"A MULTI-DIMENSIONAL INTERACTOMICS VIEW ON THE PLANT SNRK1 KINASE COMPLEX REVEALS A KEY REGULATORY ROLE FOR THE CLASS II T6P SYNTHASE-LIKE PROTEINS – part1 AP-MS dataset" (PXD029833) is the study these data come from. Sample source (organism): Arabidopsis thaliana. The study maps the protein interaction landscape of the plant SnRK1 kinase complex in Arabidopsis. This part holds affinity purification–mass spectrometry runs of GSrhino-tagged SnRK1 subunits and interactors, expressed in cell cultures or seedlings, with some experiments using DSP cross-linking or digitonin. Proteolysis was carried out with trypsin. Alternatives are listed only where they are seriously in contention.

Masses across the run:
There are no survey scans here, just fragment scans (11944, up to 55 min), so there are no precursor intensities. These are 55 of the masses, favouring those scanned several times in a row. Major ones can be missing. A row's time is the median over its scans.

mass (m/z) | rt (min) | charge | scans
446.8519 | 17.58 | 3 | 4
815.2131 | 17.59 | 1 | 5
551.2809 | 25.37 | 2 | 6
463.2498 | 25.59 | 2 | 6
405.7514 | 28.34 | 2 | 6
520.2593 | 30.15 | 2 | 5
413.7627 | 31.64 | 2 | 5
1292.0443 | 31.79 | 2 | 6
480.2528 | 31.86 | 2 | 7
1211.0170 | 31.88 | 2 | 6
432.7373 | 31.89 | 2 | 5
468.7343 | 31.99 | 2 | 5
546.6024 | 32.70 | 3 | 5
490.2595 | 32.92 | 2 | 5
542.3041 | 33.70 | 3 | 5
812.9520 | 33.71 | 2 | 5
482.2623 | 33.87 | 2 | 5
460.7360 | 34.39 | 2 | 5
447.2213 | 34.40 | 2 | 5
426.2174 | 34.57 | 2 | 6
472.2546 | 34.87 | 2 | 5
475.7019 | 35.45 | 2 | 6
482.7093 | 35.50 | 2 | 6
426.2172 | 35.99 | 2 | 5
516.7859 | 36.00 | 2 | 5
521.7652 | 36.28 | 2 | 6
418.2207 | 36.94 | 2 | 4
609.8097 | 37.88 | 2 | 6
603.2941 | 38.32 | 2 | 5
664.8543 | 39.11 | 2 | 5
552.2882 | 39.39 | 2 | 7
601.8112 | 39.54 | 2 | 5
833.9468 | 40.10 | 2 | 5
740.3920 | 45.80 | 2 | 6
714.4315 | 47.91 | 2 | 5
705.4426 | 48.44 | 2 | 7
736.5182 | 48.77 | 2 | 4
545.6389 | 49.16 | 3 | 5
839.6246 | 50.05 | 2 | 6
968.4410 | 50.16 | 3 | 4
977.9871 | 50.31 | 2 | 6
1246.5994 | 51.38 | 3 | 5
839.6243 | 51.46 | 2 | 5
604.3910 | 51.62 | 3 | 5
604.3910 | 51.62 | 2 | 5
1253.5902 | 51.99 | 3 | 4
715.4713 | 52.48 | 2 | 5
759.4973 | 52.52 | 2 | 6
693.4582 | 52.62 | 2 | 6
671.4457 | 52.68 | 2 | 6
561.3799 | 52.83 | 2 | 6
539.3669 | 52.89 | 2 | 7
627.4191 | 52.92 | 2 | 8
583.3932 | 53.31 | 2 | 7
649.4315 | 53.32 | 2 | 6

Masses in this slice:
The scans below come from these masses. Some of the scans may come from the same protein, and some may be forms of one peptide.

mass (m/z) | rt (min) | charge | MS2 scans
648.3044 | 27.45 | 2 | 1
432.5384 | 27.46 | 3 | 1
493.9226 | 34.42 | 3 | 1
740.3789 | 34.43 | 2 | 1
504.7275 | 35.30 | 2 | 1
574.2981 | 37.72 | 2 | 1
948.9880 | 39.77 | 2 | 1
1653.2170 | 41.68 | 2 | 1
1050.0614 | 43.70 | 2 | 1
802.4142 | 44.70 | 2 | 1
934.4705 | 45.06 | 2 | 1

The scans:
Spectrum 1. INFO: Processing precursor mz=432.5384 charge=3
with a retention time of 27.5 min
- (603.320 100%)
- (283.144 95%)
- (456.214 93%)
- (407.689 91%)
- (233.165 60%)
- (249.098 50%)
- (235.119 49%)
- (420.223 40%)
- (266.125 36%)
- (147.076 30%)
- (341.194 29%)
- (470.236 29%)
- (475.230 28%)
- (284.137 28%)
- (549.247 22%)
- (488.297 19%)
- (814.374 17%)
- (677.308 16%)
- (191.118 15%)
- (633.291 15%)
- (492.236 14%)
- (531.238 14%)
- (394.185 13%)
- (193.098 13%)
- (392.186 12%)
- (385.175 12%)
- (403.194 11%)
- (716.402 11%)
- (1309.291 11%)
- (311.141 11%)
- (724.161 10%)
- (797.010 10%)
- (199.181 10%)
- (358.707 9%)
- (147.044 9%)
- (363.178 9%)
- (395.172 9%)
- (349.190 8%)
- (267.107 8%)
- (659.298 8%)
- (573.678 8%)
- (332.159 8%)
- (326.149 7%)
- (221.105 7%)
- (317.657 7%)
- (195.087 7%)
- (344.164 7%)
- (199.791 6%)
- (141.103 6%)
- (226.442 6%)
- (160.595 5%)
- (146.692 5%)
Labelled peaks: {"341.194": "y3 +HGK", "470.236": "y4 +E", "633.291": "y5 +Y", "349.190": "b3 +KGY", "420.223": "b4 +A", "332.159": "b6^2+ +EN", "403.194": "b4-17"}
Putative peptide: KGYAENYEHGK (high, 90%)
Source protein: Protein FLX-like 1 (FLXL1, Q93V84)

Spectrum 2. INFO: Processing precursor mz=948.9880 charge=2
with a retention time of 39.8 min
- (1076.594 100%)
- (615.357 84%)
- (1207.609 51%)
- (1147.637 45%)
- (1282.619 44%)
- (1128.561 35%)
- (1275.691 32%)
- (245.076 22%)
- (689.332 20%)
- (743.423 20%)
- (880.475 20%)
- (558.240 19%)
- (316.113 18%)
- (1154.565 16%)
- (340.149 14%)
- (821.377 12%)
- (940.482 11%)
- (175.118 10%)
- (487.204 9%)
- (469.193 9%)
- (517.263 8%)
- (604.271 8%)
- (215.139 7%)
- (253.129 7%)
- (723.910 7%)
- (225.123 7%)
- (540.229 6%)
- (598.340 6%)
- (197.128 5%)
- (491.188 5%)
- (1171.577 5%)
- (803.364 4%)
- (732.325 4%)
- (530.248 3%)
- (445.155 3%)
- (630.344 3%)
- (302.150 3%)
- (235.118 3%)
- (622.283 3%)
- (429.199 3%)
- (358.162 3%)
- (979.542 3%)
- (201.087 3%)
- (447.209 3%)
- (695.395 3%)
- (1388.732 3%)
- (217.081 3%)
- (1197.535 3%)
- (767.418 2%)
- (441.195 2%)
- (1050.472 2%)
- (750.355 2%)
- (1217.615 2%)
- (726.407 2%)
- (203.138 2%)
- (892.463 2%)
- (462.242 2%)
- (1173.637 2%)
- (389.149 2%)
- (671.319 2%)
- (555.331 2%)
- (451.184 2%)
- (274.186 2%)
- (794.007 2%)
Labelled peaks: {"175.118": "y1 +R", "274.186": "y2 +V", "615.357": "y5 +PPF", "743.423": "y6 +Q", "880.475": "y7 +H", "979.542": "y8 +V", "1076.594": "y9 +P", "1147.637": "y10 +A", "1275.691": "y11 +Q", "622.283": "b7", "821.377": "b9 +QA", "1154.565": "b12 +PVH", "1282.619": "b13 +Q", "598.340": "y5-17", "491.188": "b6-18", "604.271": "b7-18", "732.325": "b8-18", "803.364": "b9-18", "940.482": "precursor-17^2+", "197.128": "int PV", "462.242": "int PVHQ"}
Putative peptide: GGSYSGLQAPVHQPPFVR (very high, 99%)
Source protein: Protein FLX-like 1 (FLXL1, Q93V84)

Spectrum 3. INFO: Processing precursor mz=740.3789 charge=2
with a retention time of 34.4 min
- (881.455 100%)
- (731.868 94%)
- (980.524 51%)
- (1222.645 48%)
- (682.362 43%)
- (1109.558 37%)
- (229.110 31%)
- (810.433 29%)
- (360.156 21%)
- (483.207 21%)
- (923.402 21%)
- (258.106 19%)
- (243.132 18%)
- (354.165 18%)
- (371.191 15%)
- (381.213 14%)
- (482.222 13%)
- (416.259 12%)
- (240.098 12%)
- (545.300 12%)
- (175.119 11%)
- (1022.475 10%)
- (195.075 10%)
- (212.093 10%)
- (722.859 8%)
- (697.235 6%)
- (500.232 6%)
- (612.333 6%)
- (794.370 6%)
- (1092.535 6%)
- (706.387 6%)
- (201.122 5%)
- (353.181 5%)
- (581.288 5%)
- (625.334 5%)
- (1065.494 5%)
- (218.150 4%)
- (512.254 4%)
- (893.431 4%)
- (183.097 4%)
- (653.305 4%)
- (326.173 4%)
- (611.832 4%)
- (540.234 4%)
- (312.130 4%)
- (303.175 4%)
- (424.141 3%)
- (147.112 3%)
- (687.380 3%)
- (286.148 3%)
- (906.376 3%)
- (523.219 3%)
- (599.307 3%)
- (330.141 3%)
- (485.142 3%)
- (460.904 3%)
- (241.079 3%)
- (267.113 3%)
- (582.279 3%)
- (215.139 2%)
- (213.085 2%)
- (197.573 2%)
Labelled peaks: {"175.119": "y1 +R", "303.175": "y2 +Q", "416.259": "y3 +L", "545.300": "y4 +E", "682.362": "y5 +H", "810.433": "y6 +Q", "881.455": "y7 +A", "980.524": "y8 +V", "1109.558": "y9 +E", "1222.645": "y10 +L", "611.832": "y10^2+", "258.106": "b2 +QE", "371.191": "b3 +L", "500.232": "b4 +E", "599.307": "b5 +V", "286.148": "y2-17", "1092.535": "y9-17", "240.098": "b2-18", "241.079": "b2-17", "353.181": "b3-18", "354.165": "b3-17", "482.222": "b4-18", "483.207": "b4-17", "581.288": "b5-18", "582.279": "b5-17", "653.305": "b6-17", "731.868": "precursor-17^2+", "215.139": "int EL-28", "243.132": "int EL"}
Putative peptide: QELEVAQHELQR (very high, 99%)
Source protein: Protein FLX-like 1 (FLXL1, Q93V84)

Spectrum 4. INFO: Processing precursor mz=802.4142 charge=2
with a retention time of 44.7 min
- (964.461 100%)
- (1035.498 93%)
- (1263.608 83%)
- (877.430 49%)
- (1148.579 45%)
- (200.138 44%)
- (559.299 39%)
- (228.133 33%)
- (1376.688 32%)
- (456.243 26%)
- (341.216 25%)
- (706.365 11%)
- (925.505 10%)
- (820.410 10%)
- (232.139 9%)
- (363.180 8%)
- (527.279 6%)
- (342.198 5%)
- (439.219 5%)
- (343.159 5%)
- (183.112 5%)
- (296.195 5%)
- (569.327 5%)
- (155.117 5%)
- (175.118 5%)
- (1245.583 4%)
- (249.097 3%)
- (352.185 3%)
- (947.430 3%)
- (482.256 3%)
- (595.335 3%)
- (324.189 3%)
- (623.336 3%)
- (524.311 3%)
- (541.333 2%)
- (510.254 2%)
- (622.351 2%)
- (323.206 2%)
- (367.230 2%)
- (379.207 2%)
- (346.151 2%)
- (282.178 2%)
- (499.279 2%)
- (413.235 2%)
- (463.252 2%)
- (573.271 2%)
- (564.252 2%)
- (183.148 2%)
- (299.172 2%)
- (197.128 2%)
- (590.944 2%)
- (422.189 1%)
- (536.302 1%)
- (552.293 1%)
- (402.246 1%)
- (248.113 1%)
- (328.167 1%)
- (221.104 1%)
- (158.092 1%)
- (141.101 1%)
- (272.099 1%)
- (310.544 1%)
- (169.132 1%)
Labelled peaks: {"175.118": "y1 +R", "232.139": "y2 +G", "363.180": "y3 +M", "559.299": "y5 +PV", "706.365": "y6 +F", "820.410": "y7 +N", "877.430": "y8 +G", "439.219": "y8^2+", "964.461": "y9 +S", "1035.498": "y10 +A", "1148.579": "y11 +L", "1263.608": "y12 +D", "1376.688": "y13 +L", "228.133": "b2 +NL", "341.216": "b3 +L", "456.243": "b4 +D", "569.327": "b5 +L", "158.092": "y1-17", "346.151": "y3-17", "947.430": "y9-17", "323.206": "b3-18", "324.189": "b3-17", "622.351": "b6-18", "623.336": "b6-17", "200.138": "a2", "541.333": "a5", "169.132": "int PV-28", "197.128": "int PV", "328.167": "int PVM", "342.198": "int LLD", "413.235": "int LDLA"}
Putative peptide: NLLDLASGNFPVMGR (very high, 99%)
Source protein: Probable alpha,alpha-trehalose-phosphate synthase [UDP-forming] 7 (TPS7, Q9LMI0)

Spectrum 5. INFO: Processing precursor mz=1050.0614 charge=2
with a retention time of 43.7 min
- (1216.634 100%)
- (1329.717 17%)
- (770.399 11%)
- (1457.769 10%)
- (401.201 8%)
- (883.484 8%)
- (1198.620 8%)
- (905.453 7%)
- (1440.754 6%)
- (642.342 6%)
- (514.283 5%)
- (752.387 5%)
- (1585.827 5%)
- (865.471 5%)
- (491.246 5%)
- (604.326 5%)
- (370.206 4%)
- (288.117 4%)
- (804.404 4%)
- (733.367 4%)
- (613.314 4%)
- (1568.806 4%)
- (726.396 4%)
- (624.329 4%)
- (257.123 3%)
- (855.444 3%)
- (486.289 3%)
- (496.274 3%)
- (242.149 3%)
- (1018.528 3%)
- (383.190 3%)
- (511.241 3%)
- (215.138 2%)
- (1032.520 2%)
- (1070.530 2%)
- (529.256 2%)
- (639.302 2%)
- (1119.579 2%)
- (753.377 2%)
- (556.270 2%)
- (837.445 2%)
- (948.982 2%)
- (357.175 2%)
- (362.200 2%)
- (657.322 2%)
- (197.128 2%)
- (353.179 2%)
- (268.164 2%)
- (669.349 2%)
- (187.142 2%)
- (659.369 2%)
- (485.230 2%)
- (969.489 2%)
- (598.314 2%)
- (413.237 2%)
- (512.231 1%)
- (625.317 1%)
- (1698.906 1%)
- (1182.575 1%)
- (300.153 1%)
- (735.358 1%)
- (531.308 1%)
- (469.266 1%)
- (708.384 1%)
Labelled peaks: {"362.200": "y3 +NTK", "491.246": "y4 +E", "604.326": "y5 +I", "733.367": "y6 +E", "804.404": "y7 +A", "905.453": "y8 +T", "1018.528": "y9 +L", "1119.579": "y10 +T", "1216.634": "y11 +P", "1329.717": "y12 +I", "1457.769": "y13 +Q", "1585.827": "y14 +Q", "1698.906": "y15 +L", "215.138": "b2 +LT", "401.201": "b4 +AD", "514.283": "b5 +L", "642.342": "b6 +Q", "770.399": "b7 +Q", "883.484": "b8 +I", "1198.620": "y11-18", "1440.754": "y13-17", "1568.806": "y14-17", "197.128": "b2-18", "268.164": "b3-18", "383.190": "b4-18", "496.274": "b5-18", "624.329": "b6-18", "625.317": "b6-17", "752.387": "b7-18", "753.377": "b7-17", "865.471": "b8-18", "187.142": "a2", "486.289": "a5", "242.149": "int LQ", "257.123": "int QQ", "288.117": "int TAD", "300.153": "int ADL", "357.175": "int DLQ", "370.206": "int LQQ", "413.237": "int PTLT", "485.230": "int DLQQ", "613.314": "int PTLTAE"}
Putative peptide: LTADLQQIPTLTAEIENTK (very high, 99%)
Source protein: Protein FLX-like 1 (FLXL1, Q93V84)

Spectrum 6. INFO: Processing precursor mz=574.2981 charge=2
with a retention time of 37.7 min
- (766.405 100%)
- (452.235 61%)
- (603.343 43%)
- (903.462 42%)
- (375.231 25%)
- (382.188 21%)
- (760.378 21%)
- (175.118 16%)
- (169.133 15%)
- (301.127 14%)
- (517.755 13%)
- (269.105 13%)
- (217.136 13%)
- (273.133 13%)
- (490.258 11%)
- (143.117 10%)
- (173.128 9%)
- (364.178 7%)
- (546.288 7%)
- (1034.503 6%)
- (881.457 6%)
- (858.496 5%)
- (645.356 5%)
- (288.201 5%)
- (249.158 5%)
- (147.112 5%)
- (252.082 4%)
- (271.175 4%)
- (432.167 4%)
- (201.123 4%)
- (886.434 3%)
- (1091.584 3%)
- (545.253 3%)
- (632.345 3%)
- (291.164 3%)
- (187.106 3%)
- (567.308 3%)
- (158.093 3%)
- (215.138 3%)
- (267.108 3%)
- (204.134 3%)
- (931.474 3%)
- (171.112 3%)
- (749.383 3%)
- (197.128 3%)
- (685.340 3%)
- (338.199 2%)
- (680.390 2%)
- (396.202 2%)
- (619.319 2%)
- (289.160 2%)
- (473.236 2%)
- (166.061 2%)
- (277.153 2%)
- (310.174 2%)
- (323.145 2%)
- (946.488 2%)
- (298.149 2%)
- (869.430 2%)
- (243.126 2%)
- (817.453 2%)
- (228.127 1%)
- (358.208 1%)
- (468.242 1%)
Labelled peaks: {"175.118": "y1 +R", "288.201": "y2 +L", "375.231": "y3 +S", "490.258": "y4 +D", "603.343": "y5 +I", "766.405": "y6 +Y", "903.462": "y7 +H", "452.235": "y7^2+", "1034.503": "y8 +M", "517.755": "y8^2+", "382.188": "b3 +IMH", "545.253": "b4 +Y", "158.093": "y1-17", "271.175": "y2-17", "358.208": "y3-17", "473.236": "y4-17", "749.383": "y6-17", "886.434": "y7-17", "364.178": "b3-18", "217.136": "a2", "173.128": "int SL-28", "201.123": "int SL", "249.158": "int YI-28", "269.105": "int MH", "273.133": "int HY-28", "277.153": "int YI", "301.127": "int HY", "432.167": "int MHY"}
Putative peptide: IMHYIDSLR (very high, 99%)
Source protein: Protein FLX-like 1 (FLXL1, Q93V84)

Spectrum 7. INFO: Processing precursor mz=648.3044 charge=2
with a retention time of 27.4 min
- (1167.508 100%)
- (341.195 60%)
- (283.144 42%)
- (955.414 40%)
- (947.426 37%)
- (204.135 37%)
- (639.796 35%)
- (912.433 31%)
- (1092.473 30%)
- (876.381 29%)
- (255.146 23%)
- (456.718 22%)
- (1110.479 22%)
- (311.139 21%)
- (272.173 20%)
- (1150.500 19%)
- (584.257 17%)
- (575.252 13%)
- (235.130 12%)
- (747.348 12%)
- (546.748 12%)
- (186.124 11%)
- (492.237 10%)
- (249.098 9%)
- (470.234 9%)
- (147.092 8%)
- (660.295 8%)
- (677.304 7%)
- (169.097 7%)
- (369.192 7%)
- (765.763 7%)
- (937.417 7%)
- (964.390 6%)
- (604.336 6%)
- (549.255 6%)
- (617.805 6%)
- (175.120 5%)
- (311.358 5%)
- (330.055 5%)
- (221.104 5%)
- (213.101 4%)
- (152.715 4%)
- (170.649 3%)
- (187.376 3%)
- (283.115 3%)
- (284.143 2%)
Labelled peaks: {"204.135": "y2 +GK", "341.195": "y3 +H", "470.234": "y4 +E", "747.348": "y6 +NY", "876.381": "y7 +E", "947.426": "y8 +A", "1110.479": "y9 +Y", "1167.508": "y10 +G", "584.257": "y10^2+", "186.124": "b2 +KG", "955.414": "b8", "1092.473": "b9 +H", "546.748": "b9^2+", "575.252": "b10^2+ +G", "1150.500": "y10-17", "169.097": "b2-17", "937.417": "b8-18", "639.796": "precursor-17^2+"}
Putative peptide: KGYAENYEHGK (very high, 99%)
Source protein: Protein FLX-like 1 (FLXL1, Q93V84)

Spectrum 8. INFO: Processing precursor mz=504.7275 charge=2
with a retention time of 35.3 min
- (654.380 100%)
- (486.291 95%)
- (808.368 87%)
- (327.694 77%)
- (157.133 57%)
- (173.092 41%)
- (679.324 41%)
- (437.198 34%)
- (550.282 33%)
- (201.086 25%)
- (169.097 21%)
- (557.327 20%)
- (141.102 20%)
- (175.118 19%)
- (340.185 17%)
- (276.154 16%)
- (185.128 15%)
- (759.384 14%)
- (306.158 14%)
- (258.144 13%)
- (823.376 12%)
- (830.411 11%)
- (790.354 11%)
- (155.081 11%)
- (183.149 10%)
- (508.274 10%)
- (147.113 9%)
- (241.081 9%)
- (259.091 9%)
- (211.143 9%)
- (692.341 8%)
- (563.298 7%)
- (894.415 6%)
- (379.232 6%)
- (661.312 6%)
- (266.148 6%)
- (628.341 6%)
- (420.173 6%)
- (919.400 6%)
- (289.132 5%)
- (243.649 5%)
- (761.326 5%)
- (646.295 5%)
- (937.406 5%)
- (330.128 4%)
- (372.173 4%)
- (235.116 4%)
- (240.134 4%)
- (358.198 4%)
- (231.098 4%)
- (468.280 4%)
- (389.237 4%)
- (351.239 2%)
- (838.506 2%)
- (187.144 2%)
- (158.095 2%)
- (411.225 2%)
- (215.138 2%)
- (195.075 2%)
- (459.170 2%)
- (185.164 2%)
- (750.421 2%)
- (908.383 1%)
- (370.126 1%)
Labelled peaks: {"175.118": "y1 +R", "306.158": "y2 +M", "437.198": "y3 +M", "550.282": "y4 +I", "679.324": "y5 +E", "808.368": "y6 +E", "937.406": "y7 +E", "201.086": "b2 +AE", "330.128": "b3 +E", "459.170": "b4 +E", "289.132": "y2-17", "420.173": "y3-17", "661.312": "y5-18", "790.354": "y6-18", "919.400": "y7-18", "173.092": "a2", "372.173": "int EEI"}
Putative peptide: AEEEIMMR (very high, 99%)
Source protein: Protein FLX-like 1 (FLXL1, Q93V84)

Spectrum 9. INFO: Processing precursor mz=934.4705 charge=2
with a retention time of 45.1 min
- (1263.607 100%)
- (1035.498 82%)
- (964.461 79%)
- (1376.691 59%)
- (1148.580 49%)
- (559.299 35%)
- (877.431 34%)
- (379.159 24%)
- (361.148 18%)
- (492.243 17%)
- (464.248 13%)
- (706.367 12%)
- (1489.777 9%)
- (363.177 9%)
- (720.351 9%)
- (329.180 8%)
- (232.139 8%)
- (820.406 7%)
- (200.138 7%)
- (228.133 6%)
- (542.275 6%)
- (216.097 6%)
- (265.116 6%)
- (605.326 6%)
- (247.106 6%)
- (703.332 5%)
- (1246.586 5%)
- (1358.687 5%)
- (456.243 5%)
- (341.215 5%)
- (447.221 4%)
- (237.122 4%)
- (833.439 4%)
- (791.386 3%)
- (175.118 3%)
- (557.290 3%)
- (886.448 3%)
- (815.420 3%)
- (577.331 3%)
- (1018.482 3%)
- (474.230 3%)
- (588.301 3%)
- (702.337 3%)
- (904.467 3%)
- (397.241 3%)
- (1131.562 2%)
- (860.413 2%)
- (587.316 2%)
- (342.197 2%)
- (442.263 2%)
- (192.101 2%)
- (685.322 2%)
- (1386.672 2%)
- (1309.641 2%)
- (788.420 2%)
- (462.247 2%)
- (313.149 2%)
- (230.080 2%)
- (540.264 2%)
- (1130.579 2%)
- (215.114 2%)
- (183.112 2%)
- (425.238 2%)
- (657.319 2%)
Relative to scan 4, the neutral mass is about 264.11 Da heavier. Shared peaks include that scan's y6, y7, y8, y9, y10, y11, y12 and y13. Moved by the same mass: scan 4's b2 to 492.243 (b4 here), b3 to 605.326 (b5 here), b4 to 720.351 (b6 here), b5 to 833.439 (b7 here).
Labelled peaks: {"175.118": "y1 +R", "232.139": "y2 +G", "363.177": "y3 +M", "462.247": "y4 +V", "559.299": "y5 +P", "706.367": "y6 +F", "820.406": "y7 +N", "877.431": "y8 +G", "964.461": "y9 +S", "1035.498": "y10 +A", "1148.580": "y11 +L", "1263.607": "y12 +D", "1376.691": "y13 +L", "1489.777": "y14 +L", "265.116": "b2 +YT", "379.159": "b3 +N", "492.243": "b4 +L", "605.326": "b5 +L", "720.351": "b6 +D", "833.439": "b7 +L", "904.467": "b8 +A", "1309.641": "b12", "215.114": "y2-17", "542.275": "y5-17", "1130.579": "y11-18", "1131.562": "y11-17", "1246.586": "y12-17", "1358.687": "y13-18", "247.106": "b2-18", "361.148": "b3-18", "474.230": "b4-18", "587.316": "b5-18", "588.301": "b5-17", "702.337": "b6-18", "703.332": "b6-17", "815.420": "b7-18", "237.122": "a2", "464.248": "a4", "577.331": "a5", "200.138": "int NL-28", "216.097": "int TN", "228.133": "int NL", "329.180": "int TNL", "341.215": "int NLL", "442.263": "int TNLL", "456.243": "int NLLD"}
Putative peptide: YTNLLDLASGNFPVMGR (very high, 99%)
Source protein: Probable alpha,alpha-trehalose-phosphate synthase [UDP-forming] 7 (TPS7, Q9LMI0)

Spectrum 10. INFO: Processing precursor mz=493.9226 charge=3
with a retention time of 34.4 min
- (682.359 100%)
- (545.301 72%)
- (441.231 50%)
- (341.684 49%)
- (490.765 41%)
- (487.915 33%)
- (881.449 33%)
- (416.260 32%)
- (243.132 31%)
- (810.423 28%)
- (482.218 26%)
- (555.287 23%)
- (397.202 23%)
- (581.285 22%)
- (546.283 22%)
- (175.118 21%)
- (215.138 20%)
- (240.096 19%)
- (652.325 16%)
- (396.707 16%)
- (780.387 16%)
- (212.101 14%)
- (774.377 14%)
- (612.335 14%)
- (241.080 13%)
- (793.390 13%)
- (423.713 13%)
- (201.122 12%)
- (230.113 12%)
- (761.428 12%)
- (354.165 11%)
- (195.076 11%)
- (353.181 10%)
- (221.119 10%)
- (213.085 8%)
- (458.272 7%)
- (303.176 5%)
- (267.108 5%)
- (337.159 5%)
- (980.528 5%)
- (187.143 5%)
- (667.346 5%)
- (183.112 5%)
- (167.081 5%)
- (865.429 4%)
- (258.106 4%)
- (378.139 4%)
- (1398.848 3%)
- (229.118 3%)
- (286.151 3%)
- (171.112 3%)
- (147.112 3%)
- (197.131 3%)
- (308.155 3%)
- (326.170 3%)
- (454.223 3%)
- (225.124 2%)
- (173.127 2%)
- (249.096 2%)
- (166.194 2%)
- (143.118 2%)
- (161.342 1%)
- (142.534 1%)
Same neutral mass as scan 3, in a different charge state and at about the same time. Shared peaks include scan 3's y1, y2, y3, y4, y5, y6, y7 and y8.
Labelled peaks: {"175.118": "y1 +R", "303.176": "y2 +Q", "416.260": "y3 +L", "545.301": "y4 +E", "682.359": "y5 +H", "341.684": "y5^2+", "810.423": "y6 +Q", "881.449": "y7 +A", "441.231": "y7^2+", "980.528": "y8 +V", "490.765": "y8^2+", "555.287": "y9^2+ +E", "258.106": "b2 +QE", "286.151": "y2-17", "793.390": "y6-17", "396.707": "y6-18^2+", "397.202": "y6-17^2+", "546.283": "y9-18^2+", "667.346": "y11-18^2+", "240.096": "b2-18", "241.080": "b2-17", "353.181": "b3-18", "354.165": "b3-17", "482.218": "b4-18", "581.285": "b5-18", "652.325": "b6-18", "780.387": "b7-18", "230.113": "a2", "487.915": "precursor-18^3+", "143.118": "int VA-28", "171.112": "int VA", "201.122": "int EV-28", "215.138": "int EL-28", "225.124": "int EL-18", "229.118": "int EV", "243.132": "int EL", "249.096": "int HE-18", "267.108": "int HE", "337.159": "int AQH"}
Putative peptide: QELEVAQHELQR (very high, 99%)
Source protein: Protein FLX-like 1 (FLXL1, Q93V84)

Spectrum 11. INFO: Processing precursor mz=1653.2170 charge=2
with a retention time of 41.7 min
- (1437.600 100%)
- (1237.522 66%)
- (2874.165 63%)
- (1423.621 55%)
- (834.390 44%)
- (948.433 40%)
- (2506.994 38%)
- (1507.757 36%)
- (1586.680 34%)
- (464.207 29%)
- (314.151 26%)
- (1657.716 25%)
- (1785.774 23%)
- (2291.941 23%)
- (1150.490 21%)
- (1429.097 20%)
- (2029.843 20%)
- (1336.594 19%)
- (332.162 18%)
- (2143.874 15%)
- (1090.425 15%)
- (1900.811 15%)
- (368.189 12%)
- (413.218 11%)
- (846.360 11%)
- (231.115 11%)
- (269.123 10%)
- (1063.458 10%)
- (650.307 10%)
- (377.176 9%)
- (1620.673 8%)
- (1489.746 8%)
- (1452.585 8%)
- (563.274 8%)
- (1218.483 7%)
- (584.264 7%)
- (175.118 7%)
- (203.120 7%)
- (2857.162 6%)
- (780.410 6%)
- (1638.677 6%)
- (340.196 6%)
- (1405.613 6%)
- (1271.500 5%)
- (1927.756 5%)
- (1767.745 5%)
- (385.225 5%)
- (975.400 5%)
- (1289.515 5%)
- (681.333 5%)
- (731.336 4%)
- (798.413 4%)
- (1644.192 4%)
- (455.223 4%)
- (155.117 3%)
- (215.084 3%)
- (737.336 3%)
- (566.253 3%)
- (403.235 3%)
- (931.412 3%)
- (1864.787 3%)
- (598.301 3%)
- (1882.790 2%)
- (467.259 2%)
Labelled peaks: {"175.118": "y1 +R", "377.176": "y3 +SD", "464.207": "y4 +S", "563.274": "y5 +V", "650.307": "y6 +S", "737.336": "y7 +S", "834.390": "y8 +P", "948.433": "y9 +N", "1063.458": "y10 +D", "1150.490": "y11 +S", "1237.522": "y12 +S", "1336.594": "y13 +V", "1423.621": "y14 +S", "1586.680": "y15 +Y", "1657.716": "y16 +A", "1785.774": "y17 +Q", "1900.811": "y18 +D", "2029.843": "y19 +E", "2291.941": "y21 +FD", "231.115": "b2 +VM", "332.162": "b3 +T", "798.413": "b8", "1405.613": "b13", "1882.790": "b17", "931.412": "y9-17", "2857.162": "y27-18", "1429.097": "y27-18^2+", "314.151": "b3-18", "413.218": "b4-18", "681.333": "b7-18", "780.410": "b8-18", "1864.787": "b17-18", "203.120": "a2", "269.123": "int PGN", "368.189": "int VPGN", "455.223": "int PGNVS", "584.264": "int PGNVSE"}
Putative peptide: VMTVPGNVSEFDEDQAYSVSSDNPSSVSSDR (very high, 99%)
Source protein: Probable alpha,alpha-trehalose-phosphate synthase [UDP-forming] 7 (TPS7, Q9LMI0)

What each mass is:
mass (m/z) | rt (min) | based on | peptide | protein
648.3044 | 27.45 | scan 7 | KGYAENYEHGK | FLXL1
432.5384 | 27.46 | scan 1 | KGYAENYEHGK | FLXL1
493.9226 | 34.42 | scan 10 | QELEVAQHELQR | FLXL1
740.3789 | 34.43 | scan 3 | QELEVAQHELQR | FLXL1
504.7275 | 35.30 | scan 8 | AEEEIMMR | FLXL1
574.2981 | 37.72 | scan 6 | IMHYIDSLR | FLXL1
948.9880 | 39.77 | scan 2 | GGSYSGLQAPVHQPPFVR | FLXL1
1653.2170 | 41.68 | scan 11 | VMTVPGNVSEFDEDQAYSVSSDNPSSVSSDR | TPS7
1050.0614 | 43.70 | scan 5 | LTADLQQIPTLTAEIENTK | FLXL1
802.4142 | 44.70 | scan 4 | NLLDLASGNFPVMGR | TPS7
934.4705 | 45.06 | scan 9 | YTNLLDLASGNFPVMGR | TPS7

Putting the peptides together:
- Scans 1, 2, 3, 5, 6, 7, 8 and 10: 6 peptides of Protein FLX-like 1 (FLXL1, Q93V84). These scans cover residues 15-32, 100-128, 182-200 and 215-225 of its 331 residues.
- Scans 4, 9 and 11: 3 peptides of Probable alpha,alpha-trehalose-phosphate synthase [UDP-forming] 7 (TPS7, Q9LMI0). These scans cover residues 6-22 and 30-60 of its 851 residues.